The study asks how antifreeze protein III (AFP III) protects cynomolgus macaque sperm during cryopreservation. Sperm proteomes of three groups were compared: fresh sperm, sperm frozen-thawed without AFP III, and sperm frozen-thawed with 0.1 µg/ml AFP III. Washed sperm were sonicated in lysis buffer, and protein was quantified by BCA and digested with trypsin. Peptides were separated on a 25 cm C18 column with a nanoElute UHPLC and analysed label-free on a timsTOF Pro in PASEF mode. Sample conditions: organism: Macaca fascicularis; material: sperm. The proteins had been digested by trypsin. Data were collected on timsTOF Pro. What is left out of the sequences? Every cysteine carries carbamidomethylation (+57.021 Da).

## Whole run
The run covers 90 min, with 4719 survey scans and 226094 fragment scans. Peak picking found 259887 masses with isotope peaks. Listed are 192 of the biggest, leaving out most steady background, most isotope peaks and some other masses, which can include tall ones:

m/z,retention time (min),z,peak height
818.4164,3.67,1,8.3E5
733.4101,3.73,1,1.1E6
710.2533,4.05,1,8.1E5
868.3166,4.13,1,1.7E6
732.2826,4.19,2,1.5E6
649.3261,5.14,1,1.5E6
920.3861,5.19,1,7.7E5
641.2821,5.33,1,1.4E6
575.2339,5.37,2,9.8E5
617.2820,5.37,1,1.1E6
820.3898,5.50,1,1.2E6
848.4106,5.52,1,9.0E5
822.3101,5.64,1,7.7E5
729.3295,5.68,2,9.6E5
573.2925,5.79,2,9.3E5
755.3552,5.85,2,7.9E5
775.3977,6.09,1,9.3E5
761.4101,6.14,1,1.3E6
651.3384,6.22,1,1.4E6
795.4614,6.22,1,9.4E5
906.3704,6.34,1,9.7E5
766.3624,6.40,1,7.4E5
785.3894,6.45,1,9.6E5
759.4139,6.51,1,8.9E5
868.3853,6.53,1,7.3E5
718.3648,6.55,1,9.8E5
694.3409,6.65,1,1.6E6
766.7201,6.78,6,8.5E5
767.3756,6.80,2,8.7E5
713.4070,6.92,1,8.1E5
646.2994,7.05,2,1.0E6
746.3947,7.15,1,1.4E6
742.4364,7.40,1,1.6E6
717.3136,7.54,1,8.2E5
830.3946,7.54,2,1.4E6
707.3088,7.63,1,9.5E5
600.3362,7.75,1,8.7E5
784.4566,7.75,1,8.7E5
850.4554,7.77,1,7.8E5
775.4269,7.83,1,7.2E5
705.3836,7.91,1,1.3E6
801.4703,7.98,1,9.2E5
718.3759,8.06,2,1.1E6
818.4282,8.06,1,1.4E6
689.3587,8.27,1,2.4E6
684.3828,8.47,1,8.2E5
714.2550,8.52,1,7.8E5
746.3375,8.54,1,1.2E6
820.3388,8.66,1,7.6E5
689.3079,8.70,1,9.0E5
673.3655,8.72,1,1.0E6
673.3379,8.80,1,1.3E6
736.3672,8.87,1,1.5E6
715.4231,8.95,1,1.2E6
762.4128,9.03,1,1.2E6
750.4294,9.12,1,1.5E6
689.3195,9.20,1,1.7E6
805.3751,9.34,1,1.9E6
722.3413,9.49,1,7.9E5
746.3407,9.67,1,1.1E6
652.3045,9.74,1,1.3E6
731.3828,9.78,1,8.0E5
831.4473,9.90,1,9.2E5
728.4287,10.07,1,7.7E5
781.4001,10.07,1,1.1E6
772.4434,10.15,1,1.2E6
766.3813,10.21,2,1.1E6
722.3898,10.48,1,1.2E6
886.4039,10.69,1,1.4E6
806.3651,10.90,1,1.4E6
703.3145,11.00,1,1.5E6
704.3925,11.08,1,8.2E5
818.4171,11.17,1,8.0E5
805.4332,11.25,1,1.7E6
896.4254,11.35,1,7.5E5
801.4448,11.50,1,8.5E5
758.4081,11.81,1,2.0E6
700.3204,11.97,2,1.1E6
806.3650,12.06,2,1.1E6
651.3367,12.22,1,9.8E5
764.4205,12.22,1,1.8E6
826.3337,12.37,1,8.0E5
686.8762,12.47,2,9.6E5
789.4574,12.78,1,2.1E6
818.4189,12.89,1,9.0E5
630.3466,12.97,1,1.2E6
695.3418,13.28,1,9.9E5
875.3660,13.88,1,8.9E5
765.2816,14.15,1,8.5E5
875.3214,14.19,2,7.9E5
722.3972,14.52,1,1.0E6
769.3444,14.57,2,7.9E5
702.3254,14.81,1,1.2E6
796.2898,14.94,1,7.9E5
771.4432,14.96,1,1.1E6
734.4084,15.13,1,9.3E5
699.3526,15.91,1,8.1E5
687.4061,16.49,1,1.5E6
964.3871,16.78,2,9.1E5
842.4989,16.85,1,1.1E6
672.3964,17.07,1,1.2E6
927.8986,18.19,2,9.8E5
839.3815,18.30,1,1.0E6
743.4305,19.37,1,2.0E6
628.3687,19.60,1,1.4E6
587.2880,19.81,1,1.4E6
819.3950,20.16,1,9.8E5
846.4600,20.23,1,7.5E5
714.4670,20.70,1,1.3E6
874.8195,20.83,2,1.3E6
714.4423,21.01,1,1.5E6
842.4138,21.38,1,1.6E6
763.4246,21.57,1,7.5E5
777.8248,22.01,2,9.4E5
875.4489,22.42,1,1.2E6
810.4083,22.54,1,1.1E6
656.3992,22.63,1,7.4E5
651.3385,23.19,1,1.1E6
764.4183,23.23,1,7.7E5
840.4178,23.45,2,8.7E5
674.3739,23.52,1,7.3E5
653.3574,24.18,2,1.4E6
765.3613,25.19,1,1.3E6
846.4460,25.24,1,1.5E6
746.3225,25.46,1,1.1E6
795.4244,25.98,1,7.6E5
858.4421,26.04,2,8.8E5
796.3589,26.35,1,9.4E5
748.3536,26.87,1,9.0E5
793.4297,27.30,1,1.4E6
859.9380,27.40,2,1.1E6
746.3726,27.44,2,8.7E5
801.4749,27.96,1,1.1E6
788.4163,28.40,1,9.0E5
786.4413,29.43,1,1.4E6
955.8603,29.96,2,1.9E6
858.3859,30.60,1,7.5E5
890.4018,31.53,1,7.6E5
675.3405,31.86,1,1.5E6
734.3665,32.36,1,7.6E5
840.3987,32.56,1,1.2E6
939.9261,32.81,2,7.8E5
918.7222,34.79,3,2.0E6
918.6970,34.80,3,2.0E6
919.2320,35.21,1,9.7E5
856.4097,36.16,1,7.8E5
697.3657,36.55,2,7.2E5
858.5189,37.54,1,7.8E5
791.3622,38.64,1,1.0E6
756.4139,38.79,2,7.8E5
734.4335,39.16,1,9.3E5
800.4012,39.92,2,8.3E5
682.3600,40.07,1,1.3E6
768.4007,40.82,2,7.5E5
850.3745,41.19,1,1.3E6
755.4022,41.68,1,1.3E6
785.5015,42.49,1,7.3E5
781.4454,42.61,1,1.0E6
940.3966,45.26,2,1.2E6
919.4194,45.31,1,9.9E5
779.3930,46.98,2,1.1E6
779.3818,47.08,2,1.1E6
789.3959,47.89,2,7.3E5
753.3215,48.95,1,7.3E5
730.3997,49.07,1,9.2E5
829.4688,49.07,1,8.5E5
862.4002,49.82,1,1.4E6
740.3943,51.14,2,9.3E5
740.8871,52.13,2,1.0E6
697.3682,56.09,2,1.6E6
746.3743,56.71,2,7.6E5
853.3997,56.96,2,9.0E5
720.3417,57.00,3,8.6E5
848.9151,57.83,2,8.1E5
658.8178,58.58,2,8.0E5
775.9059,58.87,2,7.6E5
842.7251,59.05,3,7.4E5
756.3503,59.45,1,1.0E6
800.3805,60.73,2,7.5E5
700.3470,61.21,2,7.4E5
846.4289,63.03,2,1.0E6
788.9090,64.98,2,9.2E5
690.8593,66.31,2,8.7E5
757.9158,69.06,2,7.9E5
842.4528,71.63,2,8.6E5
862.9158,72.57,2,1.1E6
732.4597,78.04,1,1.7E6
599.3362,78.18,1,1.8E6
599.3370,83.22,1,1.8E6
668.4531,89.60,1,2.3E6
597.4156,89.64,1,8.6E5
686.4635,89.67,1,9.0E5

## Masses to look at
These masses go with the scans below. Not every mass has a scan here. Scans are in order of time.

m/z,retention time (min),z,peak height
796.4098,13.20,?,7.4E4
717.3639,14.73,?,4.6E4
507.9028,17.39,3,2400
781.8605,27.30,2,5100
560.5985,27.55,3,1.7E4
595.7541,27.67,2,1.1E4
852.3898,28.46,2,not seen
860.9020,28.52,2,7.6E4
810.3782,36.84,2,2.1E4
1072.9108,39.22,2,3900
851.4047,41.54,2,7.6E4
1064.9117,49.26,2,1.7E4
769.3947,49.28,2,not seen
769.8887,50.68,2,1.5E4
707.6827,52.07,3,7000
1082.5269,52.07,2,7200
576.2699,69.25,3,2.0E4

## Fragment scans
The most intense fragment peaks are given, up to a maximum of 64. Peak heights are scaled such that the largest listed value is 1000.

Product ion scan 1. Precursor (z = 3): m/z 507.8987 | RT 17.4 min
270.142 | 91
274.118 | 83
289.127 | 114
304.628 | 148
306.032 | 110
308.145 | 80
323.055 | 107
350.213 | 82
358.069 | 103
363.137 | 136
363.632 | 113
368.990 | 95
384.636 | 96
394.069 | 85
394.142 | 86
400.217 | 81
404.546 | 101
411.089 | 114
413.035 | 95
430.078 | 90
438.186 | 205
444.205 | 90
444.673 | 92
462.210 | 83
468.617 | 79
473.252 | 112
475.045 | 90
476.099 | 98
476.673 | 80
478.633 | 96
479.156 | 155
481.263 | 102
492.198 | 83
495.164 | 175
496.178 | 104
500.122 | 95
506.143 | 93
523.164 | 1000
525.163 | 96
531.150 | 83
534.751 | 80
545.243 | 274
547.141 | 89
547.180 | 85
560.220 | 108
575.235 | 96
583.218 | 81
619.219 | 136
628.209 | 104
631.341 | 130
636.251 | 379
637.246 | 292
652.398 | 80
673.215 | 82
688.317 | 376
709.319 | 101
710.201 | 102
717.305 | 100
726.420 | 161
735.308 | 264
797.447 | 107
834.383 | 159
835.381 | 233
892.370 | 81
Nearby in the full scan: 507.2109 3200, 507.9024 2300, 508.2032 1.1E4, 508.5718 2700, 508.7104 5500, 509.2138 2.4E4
First choice: (pyro)-ENHCLVVLHMCK, 0.40 / none of these, 0.60
Fragment annotation: 289.127 is y2-H2O | 350.213 is internal-VLH | 363.137 is b3 | 506.143 is b4-NH3 | 523.164 is b4 | 575.235 is y4 | 619.219 is b5-NH3 | 636.251 is b5 | 688.317 is y5 | 717.305 is b6-H2O | 735.308 is b6 | 834.383 is b7

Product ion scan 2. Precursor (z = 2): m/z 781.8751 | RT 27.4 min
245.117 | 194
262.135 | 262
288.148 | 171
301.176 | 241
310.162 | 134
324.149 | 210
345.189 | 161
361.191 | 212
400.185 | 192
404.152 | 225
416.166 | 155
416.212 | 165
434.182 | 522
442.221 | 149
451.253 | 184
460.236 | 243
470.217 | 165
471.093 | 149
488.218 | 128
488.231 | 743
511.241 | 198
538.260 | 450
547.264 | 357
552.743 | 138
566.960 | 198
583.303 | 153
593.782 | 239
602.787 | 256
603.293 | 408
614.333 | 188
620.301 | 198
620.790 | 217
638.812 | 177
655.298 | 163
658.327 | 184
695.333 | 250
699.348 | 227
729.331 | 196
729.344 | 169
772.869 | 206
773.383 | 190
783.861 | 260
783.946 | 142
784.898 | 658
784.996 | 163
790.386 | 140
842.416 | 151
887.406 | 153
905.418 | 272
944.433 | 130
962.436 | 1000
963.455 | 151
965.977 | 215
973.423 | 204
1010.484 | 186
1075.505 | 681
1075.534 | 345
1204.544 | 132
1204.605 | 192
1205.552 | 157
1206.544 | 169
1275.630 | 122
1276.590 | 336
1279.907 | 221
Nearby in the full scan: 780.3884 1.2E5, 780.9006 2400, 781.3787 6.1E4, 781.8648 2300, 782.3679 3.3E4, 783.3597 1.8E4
First choice: SSLAELGDDKLGDDK, 0.99
Fragment annotation: 245.117 is y2-NH3 | 262.135 is y2 | 288.148 is b3 | 416.166 is y4-H2O | 434.182 is y4 | 460.236 is a5 | 470.217 is b5-H2O | 488.231 is b5 | 538.260 is y10++ | 547.264 is y5 | 583.303 is b6-H2O | 593.782 is y11-H2O++ | 602.787 is y11++ | 658.327 is b7 | 729.344 is y14-H2O++ | 772.869 is p-H2O++ | 790.386 is y7 | 887.406 is y8-H2O | 905.418 is y8 | 944.433 is y9-H2O | 962.436 is y9 | 1075.534 is y10 | 1204.544 is y11 | 1205.552 is y11 M+1 | 1275.630 is y12

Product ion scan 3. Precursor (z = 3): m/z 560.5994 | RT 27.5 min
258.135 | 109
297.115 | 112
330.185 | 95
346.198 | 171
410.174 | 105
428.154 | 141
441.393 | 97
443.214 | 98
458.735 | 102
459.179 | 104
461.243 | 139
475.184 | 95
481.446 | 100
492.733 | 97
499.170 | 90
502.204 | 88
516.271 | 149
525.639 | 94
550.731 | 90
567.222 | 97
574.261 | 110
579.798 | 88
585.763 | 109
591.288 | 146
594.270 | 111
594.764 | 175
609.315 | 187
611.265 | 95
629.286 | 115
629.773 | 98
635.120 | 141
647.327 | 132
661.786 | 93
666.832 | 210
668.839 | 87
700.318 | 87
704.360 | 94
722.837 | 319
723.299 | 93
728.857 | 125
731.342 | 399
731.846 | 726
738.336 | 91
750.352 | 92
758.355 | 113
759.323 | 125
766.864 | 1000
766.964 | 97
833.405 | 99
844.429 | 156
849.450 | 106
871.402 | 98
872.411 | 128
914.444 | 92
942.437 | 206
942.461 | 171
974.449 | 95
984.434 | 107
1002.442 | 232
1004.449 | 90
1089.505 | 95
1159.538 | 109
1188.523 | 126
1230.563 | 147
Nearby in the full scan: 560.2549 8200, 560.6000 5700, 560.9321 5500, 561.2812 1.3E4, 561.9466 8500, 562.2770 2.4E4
First choice: FAEDDRIELMNAQK, 0.90
Fragment annotation: 443.214 is y4-NH3 | 574.261 is y5-NH3 | 591.288 is y5 | 609.315 is y10++ | 666.832 is y11++ | 704.360 is y6 | 722.837 is y12-NH3++ | 731.342 is y12++ | 758.355 is b13-H2O++ | 766.864 is y13++ | 833.405 is y7 | 1089.505 is b9

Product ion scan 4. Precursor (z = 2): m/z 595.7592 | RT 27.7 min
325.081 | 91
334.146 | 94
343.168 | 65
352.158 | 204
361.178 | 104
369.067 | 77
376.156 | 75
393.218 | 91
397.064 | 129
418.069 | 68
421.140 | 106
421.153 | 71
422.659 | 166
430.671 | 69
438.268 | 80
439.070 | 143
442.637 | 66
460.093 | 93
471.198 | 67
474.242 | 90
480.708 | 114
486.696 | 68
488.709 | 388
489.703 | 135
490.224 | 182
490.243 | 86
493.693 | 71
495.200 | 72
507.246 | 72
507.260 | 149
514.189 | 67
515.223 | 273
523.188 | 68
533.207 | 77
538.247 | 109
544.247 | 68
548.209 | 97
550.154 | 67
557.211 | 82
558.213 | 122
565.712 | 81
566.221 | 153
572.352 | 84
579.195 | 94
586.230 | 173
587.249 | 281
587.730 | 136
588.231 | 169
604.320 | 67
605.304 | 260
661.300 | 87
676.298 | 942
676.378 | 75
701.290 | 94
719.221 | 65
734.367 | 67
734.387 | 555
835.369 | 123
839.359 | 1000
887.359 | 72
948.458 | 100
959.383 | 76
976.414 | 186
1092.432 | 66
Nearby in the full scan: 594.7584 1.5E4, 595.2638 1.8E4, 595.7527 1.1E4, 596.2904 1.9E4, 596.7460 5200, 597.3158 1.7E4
First choice: DVHYWEEGR, 0.99
Fragment annotation: 334.146 is b3-H2O | 343.168 is y3-H2O | 352.158 is b3 | 361.178 is y3 | 471.198 is b7-H2O++ | 488.709 is y7++ | 490.224 is y4 | 515.223 is b4 | 538.247 is y8++ | 587.249 is p-NH3++ | 676.298 is y5 | 701.290 is b5 | 839.359 is y6 | 959.383 is b7 | 976.414 is y7

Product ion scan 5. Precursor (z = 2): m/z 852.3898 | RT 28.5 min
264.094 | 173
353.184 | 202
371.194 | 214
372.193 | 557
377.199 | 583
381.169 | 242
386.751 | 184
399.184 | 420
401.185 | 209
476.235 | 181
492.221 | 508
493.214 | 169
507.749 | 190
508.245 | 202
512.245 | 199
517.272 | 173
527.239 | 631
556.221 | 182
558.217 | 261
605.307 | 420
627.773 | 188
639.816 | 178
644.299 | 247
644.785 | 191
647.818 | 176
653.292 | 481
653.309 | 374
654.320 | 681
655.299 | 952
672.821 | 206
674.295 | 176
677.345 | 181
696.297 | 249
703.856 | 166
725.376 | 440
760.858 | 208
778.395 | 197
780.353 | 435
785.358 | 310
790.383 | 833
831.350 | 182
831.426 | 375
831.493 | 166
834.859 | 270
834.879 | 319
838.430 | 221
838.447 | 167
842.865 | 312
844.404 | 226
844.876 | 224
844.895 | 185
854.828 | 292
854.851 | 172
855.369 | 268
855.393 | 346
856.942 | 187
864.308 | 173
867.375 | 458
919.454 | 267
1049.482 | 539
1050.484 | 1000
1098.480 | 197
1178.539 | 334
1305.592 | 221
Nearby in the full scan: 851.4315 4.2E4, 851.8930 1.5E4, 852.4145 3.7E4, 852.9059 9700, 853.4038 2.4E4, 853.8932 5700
First choice: (pyro)-QSSIQQMQNAIDTEK, 0.99
Fragment annotation: 377.199 is y3 | 381.169 is b4-H2O | 399.184 is b4 | 492.221 is y4 | 527.239 is b5 | 605.307 is y5 | 644.299 is y11-H2O++ | 644.785 is y11-NH3++ | 653.309 is y11++ | 655.299 is b6 | 790.383 is y7 | 1049.482 is y9 | 1305.592 is y11

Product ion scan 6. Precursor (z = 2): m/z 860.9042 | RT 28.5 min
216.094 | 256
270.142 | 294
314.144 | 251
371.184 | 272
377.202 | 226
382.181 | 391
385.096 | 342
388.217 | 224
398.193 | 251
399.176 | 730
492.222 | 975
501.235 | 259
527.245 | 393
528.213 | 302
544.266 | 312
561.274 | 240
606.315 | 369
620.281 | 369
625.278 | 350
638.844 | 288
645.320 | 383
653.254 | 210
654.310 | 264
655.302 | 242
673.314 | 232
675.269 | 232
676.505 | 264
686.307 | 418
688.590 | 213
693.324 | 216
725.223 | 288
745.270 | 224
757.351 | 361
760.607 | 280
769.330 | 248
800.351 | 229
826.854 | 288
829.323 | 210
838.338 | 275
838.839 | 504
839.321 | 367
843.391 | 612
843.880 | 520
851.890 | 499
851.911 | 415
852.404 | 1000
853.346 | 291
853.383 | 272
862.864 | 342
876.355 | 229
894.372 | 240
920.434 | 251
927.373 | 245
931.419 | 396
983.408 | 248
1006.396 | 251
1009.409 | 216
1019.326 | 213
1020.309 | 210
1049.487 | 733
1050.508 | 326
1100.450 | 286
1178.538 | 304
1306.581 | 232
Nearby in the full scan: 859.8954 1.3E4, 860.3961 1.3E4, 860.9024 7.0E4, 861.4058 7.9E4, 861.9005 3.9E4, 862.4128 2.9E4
Compared with scan 5, this peptide measures about 17.03 Da heavier. Shared peaks include scan 5's y3, y4 and y9. Shifted by that mass: that scan's b5 to 544.266.
First choice: QSSIQQMQNAIDTEK, 0.90
Fragment annotation: 216.094 is b2 | 314.144 is internal-QNA | 377.202 is y3 | 398.193 is b4-H2O | 399.176 is b4-NH3 | 492.222 is y4 | 527.245 is b5-NH3 | 544.266 is b5 | 654.310 is b6-H2O | 655.302 is b6-NH3 | 851.911 is p-H2O++ | 852.404 is p-NH3++ | 931.419 is b8 | 1049.487 is y9

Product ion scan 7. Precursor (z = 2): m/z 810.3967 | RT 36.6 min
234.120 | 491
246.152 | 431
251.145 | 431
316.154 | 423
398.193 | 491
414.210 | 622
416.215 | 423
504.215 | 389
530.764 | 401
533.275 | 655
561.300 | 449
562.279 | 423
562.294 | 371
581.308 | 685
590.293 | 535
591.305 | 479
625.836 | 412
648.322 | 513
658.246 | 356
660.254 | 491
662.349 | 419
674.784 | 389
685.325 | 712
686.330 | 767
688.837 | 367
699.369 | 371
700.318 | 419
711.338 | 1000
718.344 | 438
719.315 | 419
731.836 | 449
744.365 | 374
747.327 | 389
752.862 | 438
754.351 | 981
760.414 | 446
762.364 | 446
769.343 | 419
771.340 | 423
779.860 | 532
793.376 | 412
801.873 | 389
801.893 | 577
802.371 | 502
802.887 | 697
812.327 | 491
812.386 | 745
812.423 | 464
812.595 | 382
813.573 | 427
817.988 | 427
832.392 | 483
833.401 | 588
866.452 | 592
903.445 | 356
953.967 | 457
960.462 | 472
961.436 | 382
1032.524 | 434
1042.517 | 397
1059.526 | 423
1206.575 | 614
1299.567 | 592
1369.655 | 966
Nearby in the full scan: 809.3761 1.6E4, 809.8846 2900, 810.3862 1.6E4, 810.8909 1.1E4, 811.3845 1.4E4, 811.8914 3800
First choice: LHYFVQNHFTSAR, 0.99
Fragment annotation: 246.152 is y2 | 251.145 is b2 | 316.154 is y3-NH3 | 414.210 is b3 | 416.215 is y4-H2O | 581.308 is y5 | 685.325 is y11++ | 718.344 is y6 | 801.893 is p-NH3++ | 832.392 is y7 | 960.462 is y8 | 1042.517 is y9-NH3 | 1059.526 is y9 | 1206.575 is y10 | 1369.655 is y11

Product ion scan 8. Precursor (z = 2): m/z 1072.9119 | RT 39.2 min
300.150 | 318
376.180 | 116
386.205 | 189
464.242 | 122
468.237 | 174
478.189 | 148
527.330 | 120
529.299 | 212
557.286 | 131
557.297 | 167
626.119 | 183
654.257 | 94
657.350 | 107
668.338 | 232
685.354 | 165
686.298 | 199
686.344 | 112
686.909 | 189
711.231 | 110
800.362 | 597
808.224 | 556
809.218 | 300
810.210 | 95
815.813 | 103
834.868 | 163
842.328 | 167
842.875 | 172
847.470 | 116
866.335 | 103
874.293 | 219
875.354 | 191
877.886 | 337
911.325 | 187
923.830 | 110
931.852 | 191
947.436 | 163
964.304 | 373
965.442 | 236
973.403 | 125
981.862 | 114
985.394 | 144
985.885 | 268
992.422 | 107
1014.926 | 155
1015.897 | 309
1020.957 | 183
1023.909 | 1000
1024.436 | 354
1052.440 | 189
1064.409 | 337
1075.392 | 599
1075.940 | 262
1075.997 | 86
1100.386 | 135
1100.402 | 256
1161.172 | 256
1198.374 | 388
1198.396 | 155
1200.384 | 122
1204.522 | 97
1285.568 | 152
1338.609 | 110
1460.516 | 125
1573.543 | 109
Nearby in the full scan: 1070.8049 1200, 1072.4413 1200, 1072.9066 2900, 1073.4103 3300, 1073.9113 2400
First choice: unknown

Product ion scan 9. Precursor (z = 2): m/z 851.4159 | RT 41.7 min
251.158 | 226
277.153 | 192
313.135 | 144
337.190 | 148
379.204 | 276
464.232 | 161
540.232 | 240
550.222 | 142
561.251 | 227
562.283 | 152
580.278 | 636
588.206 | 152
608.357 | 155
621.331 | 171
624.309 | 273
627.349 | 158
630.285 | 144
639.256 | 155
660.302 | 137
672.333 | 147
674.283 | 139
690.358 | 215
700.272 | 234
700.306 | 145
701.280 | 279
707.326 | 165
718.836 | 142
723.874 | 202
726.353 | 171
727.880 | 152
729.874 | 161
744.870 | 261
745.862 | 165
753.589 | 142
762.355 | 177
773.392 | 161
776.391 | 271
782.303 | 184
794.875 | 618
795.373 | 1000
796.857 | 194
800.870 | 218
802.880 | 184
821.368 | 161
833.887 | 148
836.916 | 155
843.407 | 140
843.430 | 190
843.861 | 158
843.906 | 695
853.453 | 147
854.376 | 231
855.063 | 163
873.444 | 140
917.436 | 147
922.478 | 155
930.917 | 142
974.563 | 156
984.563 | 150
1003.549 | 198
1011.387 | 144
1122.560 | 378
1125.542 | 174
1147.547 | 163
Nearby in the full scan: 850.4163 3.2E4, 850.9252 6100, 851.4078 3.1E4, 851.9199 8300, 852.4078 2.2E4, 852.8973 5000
First choice: LHQNSPVLICMDFK, 0.90
Fragment annotation: 277.153 is y2-NH3 | 379.204 is b3 | 580.278 is b5 | 660.302 is b6-NH3 | 700.272 is y5 | 726.353 is y12++ | 776.391 is b7 | 794.875 is y13++ | 795.373 is y13++ M+1 | 984.563 is b9-H2O | 1122.560 is y9

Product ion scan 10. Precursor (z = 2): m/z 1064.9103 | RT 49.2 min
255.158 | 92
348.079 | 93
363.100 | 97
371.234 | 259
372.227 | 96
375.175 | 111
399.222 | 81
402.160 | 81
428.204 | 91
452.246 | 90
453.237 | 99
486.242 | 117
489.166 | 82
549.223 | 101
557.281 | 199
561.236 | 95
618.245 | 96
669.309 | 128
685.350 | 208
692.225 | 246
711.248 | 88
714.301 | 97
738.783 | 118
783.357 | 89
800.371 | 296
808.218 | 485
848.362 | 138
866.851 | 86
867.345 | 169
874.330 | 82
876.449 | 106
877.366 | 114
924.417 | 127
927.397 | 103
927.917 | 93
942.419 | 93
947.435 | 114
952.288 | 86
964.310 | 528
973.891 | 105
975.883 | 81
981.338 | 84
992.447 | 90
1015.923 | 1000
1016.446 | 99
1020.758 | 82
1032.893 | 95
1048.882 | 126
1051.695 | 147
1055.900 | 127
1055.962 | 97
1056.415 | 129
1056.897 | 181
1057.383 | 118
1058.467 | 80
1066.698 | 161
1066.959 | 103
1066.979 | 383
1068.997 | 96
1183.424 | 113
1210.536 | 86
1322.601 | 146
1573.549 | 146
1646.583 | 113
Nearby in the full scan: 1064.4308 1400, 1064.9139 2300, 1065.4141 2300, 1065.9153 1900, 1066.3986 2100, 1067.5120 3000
First choice: no peptide assigned

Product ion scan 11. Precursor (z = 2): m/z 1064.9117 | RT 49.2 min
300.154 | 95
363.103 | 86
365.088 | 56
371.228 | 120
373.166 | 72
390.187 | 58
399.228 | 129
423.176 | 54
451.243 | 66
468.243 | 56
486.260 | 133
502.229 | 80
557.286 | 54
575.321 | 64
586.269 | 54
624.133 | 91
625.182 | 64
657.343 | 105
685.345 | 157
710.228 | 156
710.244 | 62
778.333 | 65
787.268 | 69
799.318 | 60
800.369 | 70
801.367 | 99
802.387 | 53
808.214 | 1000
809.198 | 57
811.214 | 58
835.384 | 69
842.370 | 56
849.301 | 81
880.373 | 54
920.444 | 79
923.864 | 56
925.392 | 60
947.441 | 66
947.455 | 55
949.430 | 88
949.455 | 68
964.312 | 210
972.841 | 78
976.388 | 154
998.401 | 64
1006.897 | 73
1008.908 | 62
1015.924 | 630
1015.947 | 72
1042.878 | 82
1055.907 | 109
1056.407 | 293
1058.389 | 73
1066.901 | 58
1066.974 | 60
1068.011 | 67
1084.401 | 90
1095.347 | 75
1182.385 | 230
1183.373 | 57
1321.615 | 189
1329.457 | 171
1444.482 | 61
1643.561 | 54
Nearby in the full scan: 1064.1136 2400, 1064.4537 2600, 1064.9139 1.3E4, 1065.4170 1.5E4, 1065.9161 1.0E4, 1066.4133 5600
First choice: LADVSAQDFSMRPSYS(ph)DC, 0.65 / LADVSAQDFSMRPS(ph)YSDC, 0.20 / LADVSAQDFSMRPSY(ph)SDC, 0.10
The doubt is over which residue is modified.
Fragment annotation (first sequence): 300.154 is b3 | 371.228 is a4 | 373.166 is internal-ADVS | 399.228 is b4 | 468.243 is b5-H2O | 486.260 is b5 | 557.286 is b6 | 624.133 is y4 | 685.345 is b7 | 710.244 is y6-H3PO4 | 800.369 is b8 | 808.214 is y6 | 923.864 is y16-H3PO4++ | 947.441 is b9 | 964.312 is y7 | 972.841 is y16++ | 1015.924 is p-H3PO4++ | 1055.907 is p-H2O++ | 1056.407 is p-NH3++ | 1084.401 is y9-H3PO4 | 1095.347 is y8 | 1182.385 is y9 | 1321.615 is b12 | 1329.457 is y10 | 1444.482 is y11 | 1643.561 is y13

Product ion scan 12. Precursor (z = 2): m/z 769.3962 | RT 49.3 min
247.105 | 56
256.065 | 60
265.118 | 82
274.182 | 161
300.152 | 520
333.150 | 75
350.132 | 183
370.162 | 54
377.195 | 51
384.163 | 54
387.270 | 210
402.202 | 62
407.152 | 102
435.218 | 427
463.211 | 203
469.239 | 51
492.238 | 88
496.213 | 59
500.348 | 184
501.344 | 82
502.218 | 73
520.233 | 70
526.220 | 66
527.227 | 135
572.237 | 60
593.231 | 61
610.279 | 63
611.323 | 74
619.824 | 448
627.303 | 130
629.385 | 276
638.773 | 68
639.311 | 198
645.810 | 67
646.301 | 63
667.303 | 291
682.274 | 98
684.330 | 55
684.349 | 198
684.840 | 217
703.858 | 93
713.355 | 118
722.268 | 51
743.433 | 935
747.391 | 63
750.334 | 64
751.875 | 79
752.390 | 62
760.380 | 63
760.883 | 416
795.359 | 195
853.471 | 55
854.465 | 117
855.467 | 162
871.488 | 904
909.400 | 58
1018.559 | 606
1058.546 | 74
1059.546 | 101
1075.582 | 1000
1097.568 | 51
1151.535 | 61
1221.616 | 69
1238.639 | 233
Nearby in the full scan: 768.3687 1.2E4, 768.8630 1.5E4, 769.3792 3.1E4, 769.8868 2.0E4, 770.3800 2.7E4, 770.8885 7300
First choice: LGEYGFQNELIVR, 0.99
Fragment annotation: 274.182 is y2 | 300.152 is b3 | 333.150 is internal-GFQ | 350.132 is internal-GEY | 387.270 is y3 | 407.152 is internal-GEYG | 435.218 is a4 | 463.211 is b4 | 492.238 is a5 | 496.213 is internal-YGFQ | 500.348 is y4 | 502.218 is b5-H2O | 520.233 is b5 | 619.824 is y10++ | 629.385 is y5 | 639.311 is a6 | 667.303 is b6 | 684.349 is y11++ | 703.858 is y12-H2O++ | 743.433 is y6 | 760.380 is p-H2O++ | 760.883 is p-NH3++ | 795.359 is b7 | 853.471 is y7-H2O | 854.465 is y7-NH3 | 871.488 is y7 | 909.400 is b8 | 1018.559 is y8 | 1058.546 is y9-NH3 | 1075.582 is y9 | 1151.535 is b10 | 1221.616 is y10-NH3 | 1238.639 is y10

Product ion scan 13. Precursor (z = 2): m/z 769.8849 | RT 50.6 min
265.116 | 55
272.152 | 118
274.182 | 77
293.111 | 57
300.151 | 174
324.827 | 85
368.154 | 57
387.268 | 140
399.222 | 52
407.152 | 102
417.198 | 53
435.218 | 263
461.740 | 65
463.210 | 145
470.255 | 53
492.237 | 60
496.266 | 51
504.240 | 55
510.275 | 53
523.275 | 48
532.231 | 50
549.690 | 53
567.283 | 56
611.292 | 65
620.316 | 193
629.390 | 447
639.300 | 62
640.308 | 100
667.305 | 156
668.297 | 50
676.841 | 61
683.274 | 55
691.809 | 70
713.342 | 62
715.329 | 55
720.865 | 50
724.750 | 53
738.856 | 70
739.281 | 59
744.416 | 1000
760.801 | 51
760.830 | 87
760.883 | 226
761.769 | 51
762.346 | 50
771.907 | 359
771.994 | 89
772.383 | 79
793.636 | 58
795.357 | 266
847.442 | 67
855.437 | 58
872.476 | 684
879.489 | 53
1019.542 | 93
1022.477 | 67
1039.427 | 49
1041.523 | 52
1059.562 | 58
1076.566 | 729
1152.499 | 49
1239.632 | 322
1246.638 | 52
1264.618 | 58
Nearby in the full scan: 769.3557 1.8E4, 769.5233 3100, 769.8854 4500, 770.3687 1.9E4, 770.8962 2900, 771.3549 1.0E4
Compared with scan 12, this peptide measures about 0.98 Da heavier. Shared peaks include scan 12's b3, b4, b6, b7, y2, y3 and y5. Shifted by that mass: that scan's b10 to 1152.499, y6 to 744.416, y7 to 872.476, y8 to 1019.542, y9 to 1076.566.
First choice: LGEYGFQN(deam)ELIVR, 0.99
Fragment annotation: 265.116 is internal-EY-CO | 274.182 is y2 | 293.111 is internal-EY | 300.151 is b3 | 368.154 is internal-YGF | 387.268 is y3 | 407.152 is internal-GEYG | 435.218 is a4 | 463.210 is b4 | 510.275 is y8++ | 620.316 is y10++ | 629.390 is y5 | 667.305 is b6 | 713.342 is y12++ | 744.416 is y6 | 760.883 is p-H2O++ | 795.357 is b7 | 855.437 is y7-NH3 | 872.476 is y7 | 1019.542 is y8 | 1039.427 is b9 | 1076.566 is y9 | 1152.499 is b10 | 1239.632 is y10

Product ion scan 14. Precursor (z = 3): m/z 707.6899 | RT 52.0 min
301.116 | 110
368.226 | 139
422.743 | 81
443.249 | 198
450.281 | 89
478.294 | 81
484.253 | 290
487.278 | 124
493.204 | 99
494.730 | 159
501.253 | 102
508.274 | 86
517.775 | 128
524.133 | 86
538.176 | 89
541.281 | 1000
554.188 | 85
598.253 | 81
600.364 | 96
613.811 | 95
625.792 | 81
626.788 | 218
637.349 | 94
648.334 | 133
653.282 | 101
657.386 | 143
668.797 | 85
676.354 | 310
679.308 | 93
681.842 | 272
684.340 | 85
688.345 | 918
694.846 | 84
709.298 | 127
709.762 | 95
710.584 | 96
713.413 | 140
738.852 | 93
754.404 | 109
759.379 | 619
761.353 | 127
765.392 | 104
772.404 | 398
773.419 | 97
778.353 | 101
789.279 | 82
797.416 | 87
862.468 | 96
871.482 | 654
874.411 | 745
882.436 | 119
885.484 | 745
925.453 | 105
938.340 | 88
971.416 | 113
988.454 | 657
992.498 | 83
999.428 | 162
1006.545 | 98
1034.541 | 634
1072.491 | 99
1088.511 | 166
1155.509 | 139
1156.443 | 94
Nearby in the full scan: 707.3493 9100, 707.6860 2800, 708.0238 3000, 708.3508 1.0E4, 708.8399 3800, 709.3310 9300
First choice: ASLSKLGDVYVNDAFGTAHR, 0.99
Fragment annotation: 484.253 is y4 | 487.278 is b5 | 494.730 is y9++ | 517.775 is b10++ | 541.281 is y5 | 600.364 is b6 | 625.792 is y11++ | 657.386 is b7 | 681.842 is b13++ | 688.345 is y6 | 754.404 is b8-H2O | 759.379 is y7 | 761.353 is y14++ | 772.404 is b8 | 871.482 is b9 | 874.411 is y8 | 925.453 is y17++ | 971.416 is y9-NH3 | 988.454 is y9 | 1006.545 is a10 | 1034.541 is b10
Further peaks fit a co-eluting peptide: YPDENGFDAFLK [z=2] - 478.294 is y4 | 797.416 is y7 | 938.340 is b8 | 1156.443 is b10

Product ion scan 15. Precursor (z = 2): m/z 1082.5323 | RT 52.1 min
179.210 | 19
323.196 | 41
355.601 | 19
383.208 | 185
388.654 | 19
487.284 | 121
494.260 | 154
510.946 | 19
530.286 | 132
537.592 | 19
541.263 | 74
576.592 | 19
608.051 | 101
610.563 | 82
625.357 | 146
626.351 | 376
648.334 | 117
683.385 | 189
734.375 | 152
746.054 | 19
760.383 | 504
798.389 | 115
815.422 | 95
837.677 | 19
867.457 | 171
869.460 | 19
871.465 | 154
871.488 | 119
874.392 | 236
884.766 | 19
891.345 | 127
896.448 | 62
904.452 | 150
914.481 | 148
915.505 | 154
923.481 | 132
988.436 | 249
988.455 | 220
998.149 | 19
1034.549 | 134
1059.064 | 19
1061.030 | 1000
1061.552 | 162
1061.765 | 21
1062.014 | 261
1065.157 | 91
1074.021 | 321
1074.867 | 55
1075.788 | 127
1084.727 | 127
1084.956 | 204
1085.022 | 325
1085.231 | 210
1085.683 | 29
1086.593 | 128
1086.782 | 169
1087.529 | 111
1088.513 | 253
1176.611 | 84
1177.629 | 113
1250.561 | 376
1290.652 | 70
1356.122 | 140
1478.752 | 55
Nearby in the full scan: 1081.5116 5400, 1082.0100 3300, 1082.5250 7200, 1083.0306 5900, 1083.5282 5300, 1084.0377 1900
First choice: (carb)-ASLSKLGDVYVNDAFGTAHR, 0.25 / ASLSK(carb)LGDVYVNDAFGTAHR, 0.05 / none of these, 0.70
The doubt is over which residue is modified.
Fragment annotation (first sequence): 383.208 is y3 | 530.286 is b5 | 625.357 is b6-H2O | 626.351 is b6-NH3 | 798.389 is b8-NH3 | 815.422 is b8 | 874.392 is y8 | 914.481 is b9 | 988.455 is y9 | 1074.021 is p-NH3++ | 1087.529 is y10 | 1176.611 is b11 | 1250.561 is y11 | 1290.652 is b12

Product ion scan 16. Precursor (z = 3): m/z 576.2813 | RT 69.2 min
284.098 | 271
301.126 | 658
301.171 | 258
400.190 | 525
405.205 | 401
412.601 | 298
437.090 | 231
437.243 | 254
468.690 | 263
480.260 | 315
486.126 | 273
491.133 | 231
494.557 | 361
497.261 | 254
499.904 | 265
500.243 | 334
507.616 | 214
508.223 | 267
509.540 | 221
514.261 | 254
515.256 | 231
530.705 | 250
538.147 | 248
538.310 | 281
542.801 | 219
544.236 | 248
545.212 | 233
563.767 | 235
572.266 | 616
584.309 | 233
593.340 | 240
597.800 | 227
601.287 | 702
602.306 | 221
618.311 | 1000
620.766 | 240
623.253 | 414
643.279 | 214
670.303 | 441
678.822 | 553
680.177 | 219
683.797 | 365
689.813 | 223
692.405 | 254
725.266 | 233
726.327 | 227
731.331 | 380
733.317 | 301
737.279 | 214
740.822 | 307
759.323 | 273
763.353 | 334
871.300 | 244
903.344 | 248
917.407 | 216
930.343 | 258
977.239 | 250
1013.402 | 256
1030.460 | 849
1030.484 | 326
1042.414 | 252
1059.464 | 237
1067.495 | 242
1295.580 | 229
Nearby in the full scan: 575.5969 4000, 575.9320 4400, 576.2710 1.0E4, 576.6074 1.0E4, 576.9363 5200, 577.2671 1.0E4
First choice: AIWNVIN(-nh3)WENVTER, 0.30 / AIWNVINWEN(-nh3)VTER, 0.05 / none of these, 0.65
The doubt is over which residue is modified.
Fragment annotation (first sequence): 400.190 is internal-WNV | 405.205 is y3 | 572.266 is y9++ | 584.309 is b5 | 601.287 is y5-NH3 | 618.311 is y5 | 670.303 is y11-NH3++ | 678.822 is y11++ | 763.353 is y12-NH3++

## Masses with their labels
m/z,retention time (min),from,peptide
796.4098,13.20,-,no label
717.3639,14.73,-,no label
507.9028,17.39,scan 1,(pyro)-ENHCLVVLHMCK (only a guess)
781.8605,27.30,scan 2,SSLAELGDDKLGDDK
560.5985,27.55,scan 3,FAEDDRIELMNAQK
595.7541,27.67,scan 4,DVHYWEEGR
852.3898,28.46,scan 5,(pyro)-QSSIQQMQNAIDTEK
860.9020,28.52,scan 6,QSSIQQMQNAIDTEK
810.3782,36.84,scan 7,LHYFVQNHFTSAR
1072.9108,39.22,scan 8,no label
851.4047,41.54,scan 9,LHQNSPVLICMDFK
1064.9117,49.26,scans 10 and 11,LADVSAQDFSMRPSYS(ph)DC (site uncertain)
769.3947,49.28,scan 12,LGEYGFQNELIVR
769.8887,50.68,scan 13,LGEYGFQN(deam)ELIVR
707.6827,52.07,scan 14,ASLSKLGDVYVNDAFGTAHR
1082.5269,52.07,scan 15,(carb)-ASLSKLGDVYVNDAFGTAHR (only a guess)
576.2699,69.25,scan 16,AIWNVIN(-nh3)WENVTER (only a guess)